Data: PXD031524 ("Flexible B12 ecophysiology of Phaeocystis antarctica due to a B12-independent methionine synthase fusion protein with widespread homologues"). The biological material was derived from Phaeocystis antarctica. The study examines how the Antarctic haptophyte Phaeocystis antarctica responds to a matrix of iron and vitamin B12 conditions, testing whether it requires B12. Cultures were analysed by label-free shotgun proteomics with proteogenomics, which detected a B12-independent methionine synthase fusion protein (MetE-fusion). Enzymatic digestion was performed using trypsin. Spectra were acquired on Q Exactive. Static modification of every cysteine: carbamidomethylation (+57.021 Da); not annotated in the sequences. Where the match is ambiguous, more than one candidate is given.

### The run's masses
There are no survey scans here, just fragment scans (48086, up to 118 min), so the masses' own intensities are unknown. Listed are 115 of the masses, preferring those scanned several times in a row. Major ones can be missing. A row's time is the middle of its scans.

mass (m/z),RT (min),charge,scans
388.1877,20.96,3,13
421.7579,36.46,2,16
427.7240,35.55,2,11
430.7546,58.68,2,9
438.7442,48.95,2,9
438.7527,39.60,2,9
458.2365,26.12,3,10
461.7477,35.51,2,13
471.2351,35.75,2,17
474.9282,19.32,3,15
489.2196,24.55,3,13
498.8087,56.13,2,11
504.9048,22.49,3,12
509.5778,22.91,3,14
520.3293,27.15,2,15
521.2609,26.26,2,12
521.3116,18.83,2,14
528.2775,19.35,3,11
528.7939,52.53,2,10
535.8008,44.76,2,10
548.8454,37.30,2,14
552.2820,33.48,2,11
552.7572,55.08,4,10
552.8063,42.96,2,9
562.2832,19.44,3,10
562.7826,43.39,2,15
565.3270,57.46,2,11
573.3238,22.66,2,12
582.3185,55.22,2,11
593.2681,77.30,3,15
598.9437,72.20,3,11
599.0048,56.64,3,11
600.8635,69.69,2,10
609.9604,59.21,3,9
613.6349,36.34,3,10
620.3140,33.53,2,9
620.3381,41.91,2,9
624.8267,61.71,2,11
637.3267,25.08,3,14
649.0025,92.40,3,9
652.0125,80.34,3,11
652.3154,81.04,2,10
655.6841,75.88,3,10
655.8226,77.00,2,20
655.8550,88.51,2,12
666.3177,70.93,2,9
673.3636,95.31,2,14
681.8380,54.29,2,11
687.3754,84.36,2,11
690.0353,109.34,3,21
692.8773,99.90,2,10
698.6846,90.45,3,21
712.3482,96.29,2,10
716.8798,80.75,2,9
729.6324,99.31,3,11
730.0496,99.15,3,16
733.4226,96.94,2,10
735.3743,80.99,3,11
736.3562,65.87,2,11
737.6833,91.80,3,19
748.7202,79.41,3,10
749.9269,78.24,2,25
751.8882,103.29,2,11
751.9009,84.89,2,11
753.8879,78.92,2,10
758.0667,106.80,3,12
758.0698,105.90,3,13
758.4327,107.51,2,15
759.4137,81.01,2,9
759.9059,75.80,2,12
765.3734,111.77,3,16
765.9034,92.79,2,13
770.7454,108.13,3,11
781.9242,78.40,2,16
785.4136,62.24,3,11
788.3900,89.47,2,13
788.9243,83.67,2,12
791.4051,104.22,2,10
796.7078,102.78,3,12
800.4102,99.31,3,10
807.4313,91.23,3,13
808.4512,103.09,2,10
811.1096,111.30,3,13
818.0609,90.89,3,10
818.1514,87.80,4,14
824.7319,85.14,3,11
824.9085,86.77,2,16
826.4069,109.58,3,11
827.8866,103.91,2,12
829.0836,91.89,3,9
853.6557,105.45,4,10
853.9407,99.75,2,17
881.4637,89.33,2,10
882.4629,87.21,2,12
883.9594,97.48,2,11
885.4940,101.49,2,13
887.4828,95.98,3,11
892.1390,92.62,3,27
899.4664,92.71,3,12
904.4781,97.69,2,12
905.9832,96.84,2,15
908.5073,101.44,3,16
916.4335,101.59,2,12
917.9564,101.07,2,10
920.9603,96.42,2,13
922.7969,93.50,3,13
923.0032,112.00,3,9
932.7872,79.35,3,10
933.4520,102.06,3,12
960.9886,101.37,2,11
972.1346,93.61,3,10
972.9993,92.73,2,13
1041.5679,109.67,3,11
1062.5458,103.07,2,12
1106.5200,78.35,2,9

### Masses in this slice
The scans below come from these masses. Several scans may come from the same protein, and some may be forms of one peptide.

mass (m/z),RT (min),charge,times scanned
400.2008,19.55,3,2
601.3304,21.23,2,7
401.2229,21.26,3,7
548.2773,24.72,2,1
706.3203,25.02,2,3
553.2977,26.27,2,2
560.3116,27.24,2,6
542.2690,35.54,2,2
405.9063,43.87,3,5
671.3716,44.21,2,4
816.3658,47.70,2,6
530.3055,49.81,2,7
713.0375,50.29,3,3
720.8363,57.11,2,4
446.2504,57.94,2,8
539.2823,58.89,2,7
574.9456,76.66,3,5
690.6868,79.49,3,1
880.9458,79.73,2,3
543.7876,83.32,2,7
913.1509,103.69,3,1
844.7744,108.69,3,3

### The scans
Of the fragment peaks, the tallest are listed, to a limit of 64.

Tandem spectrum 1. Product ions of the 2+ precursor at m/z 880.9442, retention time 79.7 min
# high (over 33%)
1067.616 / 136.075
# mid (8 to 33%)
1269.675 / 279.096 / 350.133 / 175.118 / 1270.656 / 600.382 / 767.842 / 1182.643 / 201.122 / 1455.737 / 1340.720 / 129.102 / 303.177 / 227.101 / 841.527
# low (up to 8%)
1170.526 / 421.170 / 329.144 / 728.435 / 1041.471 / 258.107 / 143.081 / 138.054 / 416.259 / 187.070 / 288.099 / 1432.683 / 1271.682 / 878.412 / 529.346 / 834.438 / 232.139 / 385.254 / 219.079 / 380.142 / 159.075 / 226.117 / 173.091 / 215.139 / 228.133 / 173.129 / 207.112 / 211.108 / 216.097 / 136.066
ID: AAYDASDPELQALLQR (prob. 99%)
Labelled peaks:
mz,ion
136.075,immonium Y
143.081,b2
159.075,AS internal
175.118,y1
187.070,DA internal
227.101,PE internal
279.096,YD internal
303.177,y2
350.133,AYD internal
416.259,y3
421.170,b4
529.346,y4
600.382,y5
728.435,y6
841.527,y7
1067.616,y9
1182.643,y10
1269.675,y11
1340.720,y12
1455.737,y13

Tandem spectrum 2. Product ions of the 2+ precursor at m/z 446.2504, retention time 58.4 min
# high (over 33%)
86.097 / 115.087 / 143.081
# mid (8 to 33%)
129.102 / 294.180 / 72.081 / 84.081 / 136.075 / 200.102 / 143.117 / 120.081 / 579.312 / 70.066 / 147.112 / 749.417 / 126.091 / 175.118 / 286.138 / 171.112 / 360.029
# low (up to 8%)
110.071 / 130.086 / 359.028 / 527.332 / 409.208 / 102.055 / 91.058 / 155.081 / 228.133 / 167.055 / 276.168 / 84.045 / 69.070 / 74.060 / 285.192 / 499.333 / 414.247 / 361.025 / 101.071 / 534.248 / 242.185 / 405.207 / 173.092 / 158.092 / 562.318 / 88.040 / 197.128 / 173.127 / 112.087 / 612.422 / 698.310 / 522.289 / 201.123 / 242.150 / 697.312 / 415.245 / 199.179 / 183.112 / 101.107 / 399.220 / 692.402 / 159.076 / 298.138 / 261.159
ID: AAGLGLDFK (prob. 99%)
Labelled peaks:
mz,ion
84.081,immonium K-NH3
86.097,immonium L/I
88.040,immonium D
101.107,immonium K
115.087,a2
120.081,immonium F
129.102,y1-H2O
130.086,y1-NH3
143.081,b2
143.117,GL-CO internal
147.112,y1
171.112,GL internal
200.102,b3
228.133,GLG internal
242.150,AGL internal
276.168,y2-H2O
286.138,GLD internal
294.180,y2
399.220,LGLD internal
409.208,y3
522.289,y4
579.312,y5
692.402,y6
749.417,y7

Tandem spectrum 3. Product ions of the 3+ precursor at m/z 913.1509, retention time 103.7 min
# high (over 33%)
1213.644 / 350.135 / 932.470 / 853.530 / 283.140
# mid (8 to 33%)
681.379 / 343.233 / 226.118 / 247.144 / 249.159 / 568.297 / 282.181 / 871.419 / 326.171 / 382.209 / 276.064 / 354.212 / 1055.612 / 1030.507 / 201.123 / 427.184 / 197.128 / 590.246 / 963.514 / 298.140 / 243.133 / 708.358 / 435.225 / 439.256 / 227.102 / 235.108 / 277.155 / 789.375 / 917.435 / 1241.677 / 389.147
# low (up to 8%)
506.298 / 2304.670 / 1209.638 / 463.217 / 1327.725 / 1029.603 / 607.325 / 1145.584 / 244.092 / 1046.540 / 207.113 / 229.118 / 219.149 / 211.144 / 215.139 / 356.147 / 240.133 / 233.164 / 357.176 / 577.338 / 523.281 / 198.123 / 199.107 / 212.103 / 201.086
ID: YADIPVELELPQGVPALPEEAYPVK (prob. 90%)
Labelled peaks:
mz,ion
207.113,a2
235.108,b2
282.181,PAL internal
283.140,PQG internal
326.171,DIP internal
343.233,y3
350.135,b3
356.147,PEE internal
382.209,PQGV internal
427.184,PEEA internal
435.225,a4
439.256,IPVE internal
463.217,b4
506.298,y4
523.281,y9++
568.297,PVELE internal
577.338,y5
590.246,PEEAY internal
607.325,y11++
681.379,PVELEL internal
932.470,y8
1030.507,b9
1213.644,y11

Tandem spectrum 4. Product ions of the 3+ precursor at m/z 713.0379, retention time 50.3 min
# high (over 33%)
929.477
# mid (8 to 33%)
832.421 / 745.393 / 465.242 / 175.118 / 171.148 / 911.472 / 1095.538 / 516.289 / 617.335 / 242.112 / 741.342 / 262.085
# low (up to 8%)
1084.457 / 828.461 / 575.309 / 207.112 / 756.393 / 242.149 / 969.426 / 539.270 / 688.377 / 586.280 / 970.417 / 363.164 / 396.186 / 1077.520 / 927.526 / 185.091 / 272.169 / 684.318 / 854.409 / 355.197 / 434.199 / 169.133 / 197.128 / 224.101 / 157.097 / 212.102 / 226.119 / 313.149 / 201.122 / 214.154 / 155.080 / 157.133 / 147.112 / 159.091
ID: QLGGGPSSGPVTGLPSGATGAAAAR (prob. 90%)
Labelled peaks:
mz,ion
155.080,GP internal
157.097,PS-CO internal
169.133,PV-CO internal
175.118,y1
185.091,PS internal
197.128,PV internal
201.122,VT internal
212.102,GGP internal
214.154,a2
224.101,GPS-H2O internal
242.112,GPS internal
242.149,b2
313.149,PSGA internal
355.197,GPVT internal
396.186,b5-NH3
465.242,y11++
516.289,y6
617.335,y7
688.377,y8
745.393,y9
832.421,y10
911.472,y11-H2O
929.477,y11
1077.520,b13-H2O
1095.538,b13

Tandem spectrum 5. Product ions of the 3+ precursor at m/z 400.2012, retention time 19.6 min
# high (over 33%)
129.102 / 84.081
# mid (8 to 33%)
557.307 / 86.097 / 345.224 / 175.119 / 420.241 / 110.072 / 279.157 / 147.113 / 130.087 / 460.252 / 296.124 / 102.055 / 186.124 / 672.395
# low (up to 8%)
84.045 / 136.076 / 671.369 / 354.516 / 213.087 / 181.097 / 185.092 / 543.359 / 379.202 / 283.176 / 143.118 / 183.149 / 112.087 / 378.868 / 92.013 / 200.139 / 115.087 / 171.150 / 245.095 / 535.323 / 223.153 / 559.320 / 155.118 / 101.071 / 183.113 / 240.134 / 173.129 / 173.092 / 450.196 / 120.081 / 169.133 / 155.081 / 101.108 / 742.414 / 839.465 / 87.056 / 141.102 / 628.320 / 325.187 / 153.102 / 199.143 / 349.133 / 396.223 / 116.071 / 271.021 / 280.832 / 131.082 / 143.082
ID: M(ox)PDPGKPDGIR (prob. 99%)
Labelled peaks:
mz,ion
84.081,immonium K-NH3
86.097,immonium L/I
101.108,immonium K
112.087,immonium R-NH3
175.119,y1
181.097,b2-CH4SO
245.095,b2
279.157,y5++
283.176,PGK internal
296.124,b3-CH4SO
345.224,y3
378.868,p-CH4SO+++
379.202,p-CH4SO+++ M+1
420.241,y8++
450.196,b5-CH4SO
460.252,y4
557.307,y5
742.414,y7
839.465,y8

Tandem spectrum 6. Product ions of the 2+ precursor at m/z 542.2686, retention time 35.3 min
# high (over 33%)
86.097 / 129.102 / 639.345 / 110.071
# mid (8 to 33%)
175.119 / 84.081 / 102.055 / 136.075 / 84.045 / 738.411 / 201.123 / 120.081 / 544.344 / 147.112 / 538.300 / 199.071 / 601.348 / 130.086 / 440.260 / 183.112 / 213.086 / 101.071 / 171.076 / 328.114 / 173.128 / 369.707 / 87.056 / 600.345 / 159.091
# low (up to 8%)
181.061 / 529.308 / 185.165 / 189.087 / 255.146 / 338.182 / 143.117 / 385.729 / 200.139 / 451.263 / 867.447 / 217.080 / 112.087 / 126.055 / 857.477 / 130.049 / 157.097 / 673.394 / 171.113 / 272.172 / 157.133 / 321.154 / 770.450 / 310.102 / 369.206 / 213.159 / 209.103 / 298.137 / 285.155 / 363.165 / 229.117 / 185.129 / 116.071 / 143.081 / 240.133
ID: ESEVTSLYR (prob. 99%)
Labelled peaks:
mz,ion
84.045,immonium E-H2O
86.097,immonium L/I
102.055,a1
112.087,immonium R-NH3
136.075,immonium Y
173.128,VT-CO internal
175.119,y1
183.112,VT-H2O internal
189.087,a2
199.071,b2-H2O
201.123,VT internal
217.080,b2
229.117,EV internal
321.154,y2-NH3
328.114,b3-H2O
338.182,y2
369.707,y6++
451.263,y3
538.300,y4
639.345,y5
738.411,y6
867.447,y7

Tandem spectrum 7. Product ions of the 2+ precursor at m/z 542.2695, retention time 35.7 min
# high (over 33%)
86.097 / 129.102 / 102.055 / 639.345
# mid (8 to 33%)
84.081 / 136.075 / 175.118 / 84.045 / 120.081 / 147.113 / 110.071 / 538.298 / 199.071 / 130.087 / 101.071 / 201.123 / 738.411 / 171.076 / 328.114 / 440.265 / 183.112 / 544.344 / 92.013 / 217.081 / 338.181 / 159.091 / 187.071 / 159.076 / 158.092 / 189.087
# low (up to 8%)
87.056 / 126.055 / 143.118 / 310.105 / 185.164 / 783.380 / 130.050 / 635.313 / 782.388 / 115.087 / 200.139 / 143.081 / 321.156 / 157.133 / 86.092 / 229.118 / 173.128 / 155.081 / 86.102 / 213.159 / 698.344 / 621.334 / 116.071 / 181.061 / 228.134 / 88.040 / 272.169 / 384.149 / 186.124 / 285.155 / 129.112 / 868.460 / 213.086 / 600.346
Same precursor as scan 6 and at about the same time. Recurring here: that scan's b2, y1, y2, y4, y5 and y6.
ID: ESEVTSLYR (prob. 99%)
Labelled peaks:
mz,ion
84.045,immonium E-H2O
86.097,immonium L/I
102.055,a1
129.112,immonium R
136.075,immonium Y
158.092,y1-NH3
173.128,VT-CO internal
175.118,y1
183.112,VT-H2O internal
189.087,a2
199.071,b2-H2O
201.123,VT internal
217.081,b2
229.118,EV internal
321.156,y2-NH3
328.114,b3-H2O
338.181,y2
538.298,y4
621.334,y5-H2O
639.345,y5
738.411,y6

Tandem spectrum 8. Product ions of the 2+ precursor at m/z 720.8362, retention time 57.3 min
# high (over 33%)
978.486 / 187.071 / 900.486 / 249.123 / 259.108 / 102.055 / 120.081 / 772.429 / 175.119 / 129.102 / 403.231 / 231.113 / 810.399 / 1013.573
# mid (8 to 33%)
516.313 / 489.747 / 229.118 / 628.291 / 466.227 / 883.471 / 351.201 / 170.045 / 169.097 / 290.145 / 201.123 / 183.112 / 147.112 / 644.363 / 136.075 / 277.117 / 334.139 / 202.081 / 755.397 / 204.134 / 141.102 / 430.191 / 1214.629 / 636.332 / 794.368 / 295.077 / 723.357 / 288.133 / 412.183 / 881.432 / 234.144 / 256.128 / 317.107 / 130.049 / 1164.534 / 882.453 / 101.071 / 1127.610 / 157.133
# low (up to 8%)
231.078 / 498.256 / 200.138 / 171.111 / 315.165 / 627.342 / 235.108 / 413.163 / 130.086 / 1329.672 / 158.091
ID: EFGEPASSGIDFGK (prob. 99%)
Labelled peaks:
mz,ion
102.055,a1
120.081,immonium F
129.102,y1-H2O
130.086,y1-NH3
147.112,y1
204.134,y2
249.123,a2
256.128,PAS internal
259.108,b2-H2O
277.117,b2
334.139,b3
351.201,y3
466.227,y4
489.747,y10++
636.332,y6
723.357,y7
810.399,y8
881.432,y9
978.486,y10

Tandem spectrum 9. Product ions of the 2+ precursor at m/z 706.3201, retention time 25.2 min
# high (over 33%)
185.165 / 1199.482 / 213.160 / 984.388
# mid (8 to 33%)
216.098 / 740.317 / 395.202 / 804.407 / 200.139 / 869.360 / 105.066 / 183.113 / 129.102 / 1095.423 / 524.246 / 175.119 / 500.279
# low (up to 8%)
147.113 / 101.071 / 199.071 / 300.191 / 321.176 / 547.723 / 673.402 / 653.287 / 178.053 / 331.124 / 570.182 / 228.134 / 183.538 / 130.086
ID: VLSQDESEEGYR (prob. 99%)
Labelled peaks:
mz,ion
101.071,immonium Q
175.119,y1
185.165,a2
213.160,b2
216.098,SQ internal
300.191,b3
331.124,SQD internal
395.202,y3
524.246,y4
547.723,y9-H2O++
653.287,y5
740.317,y6
869.360,y7
984.388,y8
1095.423,y9-NH3
1199.482,y10

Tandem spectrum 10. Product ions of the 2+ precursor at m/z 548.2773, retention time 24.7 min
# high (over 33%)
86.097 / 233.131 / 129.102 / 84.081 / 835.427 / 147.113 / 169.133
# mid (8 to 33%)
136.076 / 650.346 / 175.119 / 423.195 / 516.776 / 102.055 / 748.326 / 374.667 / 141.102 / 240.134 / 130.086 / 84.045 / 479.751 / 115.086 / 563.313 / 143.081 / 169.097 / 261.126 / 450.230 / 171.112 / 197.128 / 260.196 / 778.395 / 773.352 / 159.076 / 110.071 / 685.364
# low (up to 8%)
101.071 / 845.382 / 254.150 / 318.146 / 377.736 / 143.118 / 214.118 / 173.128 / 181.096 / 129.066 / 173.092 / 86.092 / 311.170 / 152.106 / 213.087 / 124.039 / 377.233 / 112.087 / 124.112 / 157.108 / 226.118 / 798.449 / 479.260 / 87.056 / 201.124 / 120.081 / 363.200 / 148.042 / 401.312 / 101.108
ID: M(ox)IGQSLSSTR (prob. 99%)
Labelled peaks:
mz,ion
84.045,immonium Q-NH3
86.097,immonium L/I
101.071,immonium Q
112.087,immonium R-NH3
157.108,y1-H2O
175.119,y1
197.128,b2-CH4SO
233.131,a2
254.150,b3-CH4SO
261.126,b2
318.146,b3
363.200,y3
450.230,y4
563.313,y5
650.346,y6
778.395,y7
835.427,y8

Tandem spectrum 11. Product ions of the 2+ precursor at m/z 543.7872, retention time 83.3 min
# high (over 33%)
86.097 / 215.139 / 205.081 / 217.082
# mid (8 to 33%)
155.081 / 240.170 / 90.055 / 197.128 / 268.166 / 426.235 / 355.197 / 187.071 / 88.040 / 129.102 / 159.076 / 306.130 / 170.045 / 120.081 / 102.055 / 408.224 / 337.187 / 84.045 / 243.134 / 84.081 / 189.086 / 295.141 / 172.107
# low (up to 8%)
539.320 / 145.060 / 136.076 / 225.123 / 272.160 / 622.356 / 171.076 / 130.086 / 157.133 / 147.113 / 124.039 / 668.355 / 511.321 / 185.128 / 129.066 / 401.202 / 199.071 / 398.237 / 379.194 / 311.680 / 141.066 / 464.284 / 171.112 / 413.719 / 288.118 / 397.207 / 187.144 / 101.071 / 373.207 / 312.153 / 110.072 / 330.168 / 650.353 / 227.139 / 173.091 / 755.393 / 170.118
ID: ELPGISALTDA (prob. 99%)
Labelled peaks:
mz,ion
84.045,immonium E-H2O
86.097,immonium L/I
88.040,immonium D
90.055,y1
102.055,a1
141.066,SA-H2O internal
155.081,PG internal
157.133,AL-CO internal
159.076,SA internal
171.112,GI internal
185.128,AL internal
187.071,y2-H2O
189.086,TD-CO internal
199.071,TD-H2O internal
205.081,y2
215.139,a2
217.082,TD internal
225.123,b2-H2O
243.134,b2
268.166,LPG internal
272.160,ISA internal
288.118,y3-H2O
306.130,y3
312.153,LTD-H2O internal
330.168,LTD internal
355.197,PGIS internal
373.207,SALT internal
379.194,b4-H2O
397.207,b4
401.202,y4-H2O
426.235,PGISA internal
539.320,PGISAL internal
650.353,b7-H2O
668.355,b7

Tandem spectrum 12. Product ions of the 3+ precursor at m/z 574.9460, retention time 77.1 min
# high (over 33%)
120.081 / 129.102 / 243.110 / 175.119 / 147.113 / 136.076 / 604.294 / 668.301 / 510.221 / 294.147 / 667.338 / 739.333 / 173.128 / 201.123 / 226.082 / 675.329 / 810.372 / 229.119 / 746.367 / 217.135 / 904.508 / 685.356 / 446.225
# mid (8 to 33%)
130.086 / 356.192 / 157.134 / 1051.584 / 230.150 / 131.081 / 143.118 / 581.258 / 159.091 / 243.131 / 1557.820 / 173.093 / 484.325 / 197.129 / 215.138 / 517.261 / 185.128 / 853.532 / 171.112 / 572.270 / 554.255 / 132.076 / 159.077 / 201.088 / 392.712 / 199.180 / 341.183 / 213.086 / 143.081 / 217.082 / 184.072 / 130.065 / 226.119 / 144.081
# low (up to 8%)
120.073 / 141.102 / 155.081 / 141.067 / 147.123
ID: NQIESLVEAASASEM(ox)K (prob. 99%)
Labelled peaks:
mz,ion
129.102,y1-H2O
130.086,y1-NH3
147.113,y1
226.082,b2-NH3
230.150,y2-CH4SO
243.110,b2
294.147,y2
356.192,b3
446.225,y4-CH4SO
510.221,y4
517.261,y5-CH4SO
554.255,b5-H2O
572.270,b5
581.258,y5
604.294,y6-CH4SO
667.338,b6-H2O
668.301,y6
675.329,y13-H2O++
685.356,b6
739.333,y7
746.367,y8-CH4SO
810.372,y8

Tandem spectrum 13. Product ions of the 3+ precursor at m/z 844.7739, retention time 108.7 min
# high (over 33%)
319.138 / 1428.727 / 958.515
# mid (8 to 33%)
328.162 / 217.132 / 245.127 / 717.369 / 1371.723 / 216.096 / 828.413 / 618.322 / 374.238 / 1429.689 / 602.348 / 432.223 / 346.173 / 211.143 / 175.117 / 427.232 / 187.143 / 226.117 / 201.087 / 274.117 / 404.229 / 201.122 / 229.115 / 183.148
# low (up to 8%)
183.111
ID: NGFILDPFTVGPTNTLQDLDNIK (prob. 90%)
Labelled peaks:
mz,ion
183.111,TV-H2O internal
201.122,TV internal
216.096,TN internal
217.132,PF-CO internal
229.115,LD internal
245.127,PF internal
319.138,b3
328.162,PFT-H2O internal
346.173,PFT internal
374.238,y3
404.229,a4
432.223,b4
602.348,y5
717.369,y6
828.413,y7-NH3
958.515,y8
1428.727,y13

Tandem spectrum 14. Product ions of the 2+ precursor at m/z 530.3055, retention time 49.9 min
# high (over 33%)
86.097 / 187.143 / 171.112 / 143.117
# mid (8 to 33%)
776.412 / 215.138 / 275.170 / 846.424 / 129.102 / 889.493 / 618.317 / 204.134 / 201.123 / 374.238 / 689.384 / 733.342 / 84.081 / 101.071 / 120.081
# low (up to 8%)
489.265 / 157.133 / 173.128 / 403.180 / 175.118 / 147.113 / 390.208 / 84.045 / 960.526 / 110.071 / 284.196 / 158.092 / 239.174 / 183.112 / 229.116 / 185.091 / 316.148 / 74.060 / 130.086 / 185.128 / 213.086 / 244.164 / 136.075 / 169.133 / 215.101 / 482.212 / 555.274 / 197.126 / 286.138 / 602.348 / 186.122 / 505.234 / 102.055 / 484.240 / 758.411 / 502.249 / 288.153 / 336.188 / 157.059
ID: VALSSLDVAGK (prob. 99%)
Labelled peaks:
mz,ion
84.081,immonium K-NH3
86.097,immonium L/I
129.102,y1-H2O
130.086,y1-NH3
143.117,a2
147.113,y1
157.133,AL-CO internal
171.112,b2
173.128,LS-CO internal
183.112,LS-H2O internal
185.128,AL internal
186.122,y2-H2O
201.123,LS internal
204.134,y2
215.101,DV internal
229.116,LD internal
275.170,y3
284.196,b3
286.138,DVA internal
288.153,LSS internal
316.148,SLD internal
336.188,y7-H2O++
374.238,y4
403.180,SSLD internal
489.265,y5
602.348,y6
689.384,y7
776.412,y8
889.493,y9
960.526,y10
Probable second peptide in the scan: TLLDIDNTR [z=2] - y1 175.118, b2 215.138, y3 390.208, y4 505.234, y5 618.317, y6 733.342, y7 846.424

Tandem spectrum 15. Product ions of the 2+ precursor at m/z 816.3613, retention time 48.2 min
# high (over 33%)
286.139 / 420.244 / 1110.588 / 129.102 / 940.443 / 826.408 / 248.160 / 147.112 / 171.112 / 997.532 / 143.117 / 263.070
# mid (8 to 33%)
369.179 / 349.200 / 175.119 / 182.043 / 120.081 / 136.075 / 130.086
ID: AVDM(ox)CVNGYWATTK (prob. 99%)
Labelled peaks:
mz,ion
129.102,y1-H2O
130.086,y1-NH3
136.075,immonium Y
143.117,a2
147.112,y1
171.112,b2
248.160,y2
263.070,DM(ox) internal
286.139,b3
369.179,b4-CH4SO
420.244,y4
826.408,y7
940.443,y8

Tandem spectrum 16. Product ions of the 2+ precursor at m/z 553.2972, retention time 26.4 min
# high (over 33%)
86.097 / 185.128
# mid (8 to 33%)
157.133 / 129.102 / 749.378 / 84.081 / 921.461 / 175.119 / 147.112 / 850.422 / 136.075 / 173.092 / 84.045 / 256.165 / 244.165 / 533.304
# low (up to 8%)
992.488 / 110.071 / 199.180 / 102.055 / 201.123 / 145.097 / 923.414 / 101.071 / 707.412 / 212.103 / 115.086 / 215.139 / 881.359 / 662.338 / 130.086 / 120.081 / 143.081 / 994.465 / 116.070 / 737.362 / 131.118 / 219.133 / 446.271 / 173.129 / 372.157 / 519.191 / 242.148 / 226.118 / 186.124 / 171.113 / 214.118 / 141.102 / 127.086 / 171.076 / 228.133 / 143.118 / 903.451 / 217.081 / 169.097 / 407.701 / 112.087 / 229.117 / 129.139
ID: LAATSESSALR (prob. 99%)
Labelled peaks:
mz,ion
84.045,immonium E-H2O
86.097,immonium L/I
102.055,immonium E
112.087,immonium R-NH3
115.086,AA-CO internal
143.081,AA internal
145.097,AT-CO internal
157.133,a2
173.092,AT internal
175.119,y1
185.128,b2
217.081,SE internal
256.165,b3
446.271,y4
533.304,y5
662.338,y6
749.378,y7
850.422,y8
903.451,y9-H2O
921.461,y9
992.488,y10

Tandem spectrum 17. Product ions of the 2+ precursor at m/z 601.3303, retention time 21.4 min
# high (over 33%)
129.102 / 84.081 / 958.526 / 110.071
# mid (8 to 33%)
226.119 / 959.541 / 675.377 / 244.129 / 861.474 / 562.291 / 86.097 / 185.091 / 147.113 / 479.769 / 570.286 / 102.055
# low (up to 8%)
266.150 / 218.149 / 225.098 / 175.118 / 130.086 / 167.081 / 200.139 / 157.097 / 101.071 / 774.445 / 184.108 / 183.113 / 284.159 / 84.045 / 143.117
ID: KDPSVITNTAR (prob. 99%)
Labelled peaks:
mz,ion
84.081,immonium K-NH3
86.097,immonium L/I
175.118,y1
226.119,b2-H2O
244.129,b2
266.150,PSV-H2O internal
284.159,PSV internal
479.769,y9++
562.291,y5
675.377,y6
774.445,y7
861.474,y8
958.526,y9

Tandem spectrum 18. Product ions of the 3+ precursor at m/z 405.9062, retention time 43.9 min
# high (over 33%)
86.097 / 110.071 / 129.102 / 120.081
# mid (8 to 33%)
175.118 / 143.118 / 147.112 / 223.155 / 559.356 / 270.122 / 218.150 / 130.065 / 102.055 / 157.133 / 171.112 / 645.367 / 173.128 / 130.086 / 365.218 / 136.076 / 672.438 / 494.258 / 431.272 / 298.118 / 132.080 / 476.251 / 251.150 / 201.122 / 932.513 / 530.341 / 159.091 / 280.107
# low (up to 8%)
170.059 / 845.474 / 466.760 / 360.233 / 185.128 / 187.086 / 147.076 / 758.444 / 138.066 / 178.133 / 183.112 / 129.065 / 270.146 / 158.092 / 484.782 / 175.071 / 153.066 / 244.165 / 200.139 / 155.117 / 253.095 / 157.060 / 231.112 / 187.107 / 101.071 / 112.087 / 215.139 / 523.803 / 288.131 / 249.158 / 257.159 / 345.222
Against scan 14, the neutral mass is about 156.10 Da heavier. Shared peaks include scan 14's b2. Shifted by that mass: that scan's y2 to 360.233 (y3 here), y3 to 431.272 (y4 here), y4 to 530.341 (y5 here), y5 to 645.367 (y6 here), y6 to 758.444 (y7 here).
ID: VALSSLDVAGKR (prob. 99%)
Labelled peaks:
mz,ion
86.097,immonium L/I
112.087,immonium R-NH3
143.118,a2
158.092,y1-NH3
171.112,b2
175.118,y1
257.159,y5-NH3++
360.233,y3
431.272,y4
466.760,y9++
530.341,y5
645.367,y6
758.444,y7
845.474,y8
932.513,y9

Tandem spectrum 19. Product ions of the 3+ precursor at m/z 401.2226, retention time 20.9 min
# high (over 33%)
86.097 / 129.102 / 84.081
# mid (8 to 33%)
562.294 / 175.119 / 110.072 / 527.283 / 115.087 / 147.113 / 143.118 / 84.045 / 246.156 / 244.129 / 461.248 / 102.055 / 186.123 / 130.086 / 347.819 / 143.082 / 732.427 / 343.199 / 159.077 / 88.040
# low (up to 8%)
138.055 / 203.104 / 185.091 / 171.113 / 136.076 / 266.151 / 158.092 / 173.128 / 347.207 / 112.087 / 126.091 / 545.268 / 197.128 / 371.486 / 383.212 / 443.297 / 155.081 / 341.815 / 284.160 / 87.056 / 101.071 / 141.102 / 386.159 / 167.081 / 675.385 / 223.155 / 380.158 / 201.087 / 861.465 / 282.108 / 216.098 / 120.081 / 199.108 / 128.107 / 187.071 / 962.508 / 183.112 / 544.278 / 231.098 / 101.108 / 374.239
Same neutral mass as scan 17, at another charge and at about the same time. Recurring here: that scan's b2, y1 and y5.
ID: KDPSVITNTAR (prob. 99%)
Labelled peaks:
mz,ion
84.081,immonium K-NH3
86.097,immonium L/I
87.056,immonium N
88.040,immonium D
101.108,a1
112.087,immonium R-NH3
158.092,y1-NH3
175.119,y1
244.129,b2
246.156,y2
266.151,PSV-H2O internal
284.160,PSV internal
347.207,y3
461.248,y4
527.283,b5
544.278,y5-H2O
545.268,y5-NH3
562.294,y5

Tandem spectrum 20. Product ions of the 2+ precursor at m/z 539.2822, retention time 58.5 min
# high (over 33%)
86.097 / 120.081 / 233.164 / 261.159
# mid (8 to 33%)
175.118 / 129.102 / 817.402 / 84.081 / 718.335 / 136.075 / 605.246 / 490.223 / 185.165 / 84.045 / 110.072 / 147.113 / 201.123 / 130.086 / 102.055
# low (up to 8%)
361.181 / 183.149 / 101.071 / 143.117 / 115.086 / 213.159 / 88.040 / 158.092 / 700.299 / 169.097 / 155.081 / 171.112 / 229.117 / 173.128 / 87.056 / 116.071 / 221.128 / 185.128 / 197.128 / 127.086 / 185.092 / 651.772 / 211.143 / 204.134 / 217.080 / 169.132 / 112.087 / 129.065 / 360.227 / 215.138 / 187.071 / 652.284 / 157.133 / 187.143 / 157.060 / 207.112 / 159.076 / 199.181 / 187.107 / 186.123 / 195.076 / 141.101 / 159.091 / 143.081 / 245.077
ID: FLVLDEADR (prob. 99%)
Labelled peaks:
mz,ion
84.045,immonium E-H2O
86.097,immonium L/I
88.040,immonium D
102.055,immonium E
112.087,immonium R-NH3
120.081,immonium F
158.092,y1-NH3
159.076,AD-CO internal
175.118,y1
185.165,LV-CO internal
187.071,AD internal
201.123,LD-CO internal
213.159,LV internal
217.080,DE-CO internal
229.117,LD internal
233.164,a2
245.077,DE internal
261.159,b2
360.227,b3
361.181,y3
490.223,y4
605.246,y5
718.335,y6
817.402,y7

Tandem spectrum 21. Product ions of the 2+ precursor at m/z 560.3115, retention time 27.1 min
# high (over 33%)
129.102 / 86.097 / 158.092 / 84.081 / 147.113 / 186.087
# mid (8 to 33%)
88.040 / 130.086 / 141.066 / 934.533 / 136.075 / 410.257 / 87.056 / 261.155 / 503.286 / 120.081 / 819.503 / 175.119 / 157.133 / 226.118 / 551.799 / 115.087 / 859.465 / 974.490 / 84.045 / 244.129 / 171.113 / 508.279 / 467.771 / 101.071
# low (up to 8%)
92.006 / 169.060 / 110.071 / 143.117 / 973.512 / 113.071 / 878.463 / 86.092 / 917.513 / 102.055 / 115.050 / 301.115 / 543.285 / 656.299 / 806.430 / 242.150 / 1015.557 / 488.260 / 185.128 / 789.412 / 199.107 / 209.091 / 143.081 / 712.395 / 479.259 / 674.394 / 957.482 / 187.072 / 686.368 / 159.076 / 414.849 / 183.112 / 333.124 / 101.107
ID: NADGLK(me3)AFNK (prob. 85%); alternatively anything else (prob. 15%)
Labelled peaks:
mz,ion
84.081,immonium K-NH3
86.097,immonium L/I
87.056,a1
88.040,immonium D
101.107,immonium K
120.081,immonium F
129.102,y1-H2O
130.086,y1-NH3
143.117,GL-CO internal
147.113,y1
158.092,a2
159.076,AD-CO internal
169.060,b2-NH3
171.113,GL internal
186.087,b2
187.072,AD internal
244.129,y2-NH3
261.155,y2
301.115,b3
410.257,y7++
467.771,y8++
479.259,y4
503.286,y9++
551.799,p-NH3++
712.395,b7
819.503,y7
859.465,b8
917.513,y8-NH3
934.533,y8
973.512,b9

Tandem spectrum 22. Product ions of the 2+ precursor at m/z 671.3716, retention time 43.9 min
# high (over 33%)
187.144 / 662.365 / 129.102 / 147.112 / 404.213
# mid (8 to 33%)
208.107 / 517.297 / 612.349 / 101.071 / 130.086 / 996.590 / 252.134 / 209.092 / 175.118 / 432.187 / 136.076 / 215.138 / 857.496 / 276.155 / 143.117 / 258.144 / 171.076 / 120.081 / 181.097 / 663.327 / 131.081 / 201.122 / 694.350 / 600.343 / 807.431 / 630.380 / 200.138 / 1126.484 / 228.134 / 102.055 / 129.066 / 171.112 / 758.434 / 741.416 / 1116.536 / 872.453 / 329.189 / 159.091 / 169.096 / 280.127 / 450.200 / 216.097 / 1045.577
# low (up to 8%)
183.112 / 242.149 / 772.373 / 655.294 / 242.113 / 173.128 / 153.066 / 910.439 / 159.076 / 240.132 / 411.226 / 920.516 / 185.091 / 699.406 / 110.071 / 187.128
ID: QPASTVQILGAEK (prob. 99%)
Labelled peaks:
mz,ion
101.071,a1
102.055,immonium E
129.102,y1-H2O
130.086,y1-NH3
147.112,y1
208.107,b2-H2O
209.092,b2-NH3
242.149,LGA internal
258.144,y2-H2O
276.155,y2
280.127,b3-NH3
404.213,y4
517.297,y5
630.380,y6
662.365,p-H2O++
694.350,b7-H2O
741.416,y7-NH3
758.434,y7
807.431,b8-H2O
857.496,y8
920.516,b9-H2O
1045.577,y10

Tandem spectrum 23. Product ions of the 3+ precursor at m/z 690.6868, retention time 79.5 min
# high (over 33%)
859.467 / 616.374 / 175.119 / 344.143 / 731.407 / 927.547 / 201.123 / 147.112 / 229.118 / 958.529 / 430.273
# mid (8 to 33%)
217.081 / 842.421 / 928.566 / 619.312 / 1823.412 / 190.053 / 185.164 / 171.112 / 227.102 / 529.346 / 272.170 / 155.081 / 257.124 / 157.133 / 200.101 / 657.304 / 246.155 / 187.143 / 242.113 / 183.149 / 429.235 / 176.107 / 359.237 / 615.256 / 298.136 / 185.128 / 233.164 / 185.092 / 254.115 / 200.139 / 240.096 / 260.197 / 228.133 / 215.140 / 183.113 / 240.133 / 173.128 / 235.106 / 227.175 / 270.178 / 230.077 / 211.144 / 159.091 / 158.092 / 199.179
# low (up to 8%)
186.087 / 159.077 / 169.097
ID: IDDIEAAQQQVQDSVALAR (prob. 99%)
Labelled peaks:
mz,ion
157.133,AL-CO internal
158.092,y1-NH3
171.112,VA internal
175.119,y1
185.128,AL internal
200.101,AQ internal
200.139,QV-CO internal
201.123,a2
228.133,QV internal
229.118,b2
246.155,y2
257.124,QQ internal
344.143,b3
359.237,y3
430.273,y4
529.346,y5
616.374,y6
657.304,b6
731.407,y7
842.421,y8-NH3
859.467,y8
958.529,y9

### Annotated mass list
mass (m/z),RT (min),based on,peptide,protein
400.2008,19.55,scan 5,M(ox)PDPGKPDGIR,ABC transporter domain-containing protein (A0A7S0E6W2)
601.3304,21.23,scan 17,KDPSVITNTAR,Phosphoglycerate kinase (A0A7S0HER1)
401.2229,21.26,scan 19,KDPSVITNTAR,Phosphoglycerate kinase (A0A7S0HER1)
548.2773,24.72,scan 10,M(ox)IGQSLSSTR,SAM domain-containing protein (A0A7S0NCY1)
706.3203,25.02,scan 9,VLSQDESEEGYR,Uncharacterized protein (A0A7S0I1W4)
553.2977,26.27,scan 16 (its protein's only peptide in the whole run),LAATSESSALR,enoyl-CoA hydratase (A0A7S0ED77) (rests on one peptide)
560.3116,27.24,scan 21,NADGLK(me3)AFNK,Ribosomal protein (A0A7S0F5E8)
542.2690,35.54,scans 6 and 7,ESEVTSLYR,Uncharacterized protein (A0A7S0I1W4)
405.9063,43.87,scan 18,VALSSLDVAGKR,Phosphoglycerate kinase (A0A7S0HER1)
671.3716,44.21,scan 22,QPASTVQILGAEK,Nop domain-containing protein (A0A7S0NG10)
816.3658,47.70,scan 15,AVDM(ox)CVNGYWATTK,Spondin domain-containing protein (A0A7S0F174)
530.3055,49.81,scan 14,VALSSLDVAGK,Phosphoglycerate kinase (A0A7S0HER1)
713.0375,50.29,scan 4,QLGGGPSSGPVTGLPSGATGAAAAR,SAM domain-containing protein (A0A7S0NCY1)
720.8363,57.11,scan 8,EFGEPASSGIDFGK,RNA helicase (A0A7S0NDV5)
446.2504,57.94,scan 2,AAGLGLDFK,Ribosomal protein (A0A7S0F5E8)
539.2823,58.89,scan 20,FLVLDEADR,RNA helicase (A0A7S0NDV5)
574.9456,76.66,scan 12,NQIESLVEAASASEM(ox)K,Nop domain-containing protein (A0A7S0NG10)
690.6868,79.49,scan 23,IDDIEAAQQQVQDSVALAR,Histidinol dehydrogenase (A0A7S0F0K3)
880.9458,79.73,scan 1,AAYDASDPELQALLQR,Histidinol dehydrogenase (A0A7S0F0K3)
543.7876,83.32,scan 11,ELPGISALTDA,Phosphoglycerate kinase (A0A7S0HER1)
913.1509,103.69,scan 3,YADIPVELELPQGVPALPEEAYPVK,RNA helicase (A0A7S0NDV5)
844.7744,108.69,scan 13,NGFILDPFTVGPTNTLQDLDNIK,Inosine-5'-monophosphate dehydrogenase (A0A7S0I6D9)

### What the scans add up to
- Scans 1 and 23: 2 peptides of Histidinol dehydrogenase (PANT1444_LOCUS15203, A0A7S0F0K3). These scans cover residues 91-106 and 409-427 of its 457 residues.
- Scans 2 and 21: 2 peptides of Ribosomal protein (PANT1444_LOCUS17041, A0A7S0F5E8). These scans cover residues 89-107 of its 229 residues.
- Scans 3, 8 and 20: 3 peptides of RNA helicase (PANT1444_LOCUS19039, A0A7S0NDV5). These scans cover residues 37-75 and 233-241 of its 535 residues.
- Scans 4 and 10: 2 peptides of SAM domain-containing protein (PANT1444_LOCUS18438, A0A7S0NCY1). These scans cover residues 154-163 and 260-284 of its 338 residues.
- Scans 6, 7 and 9: 2 peptides of Uncharacterized protein (PANT1444_LOCUS19508, A0A7S0I1W4). These scans cover residues 236-247 and 490-498 of its 557 residues.
- Scans 11, 14, 17, 18 and 19: 4 peptides of Phosphoglycerate kinase (PANT1444_LOCUS7628, A0A7S0HER1). These scans cover residues 18-29, 43-53 and 420-430 of its 430 residues.
- Scans 12 and 22: 2 peptides of Nop domain-containing protein (PANT1444_LOCUS20872, A0A7S0NG10). These scans cover residues 123-138 and 313-325 of its 506 residues.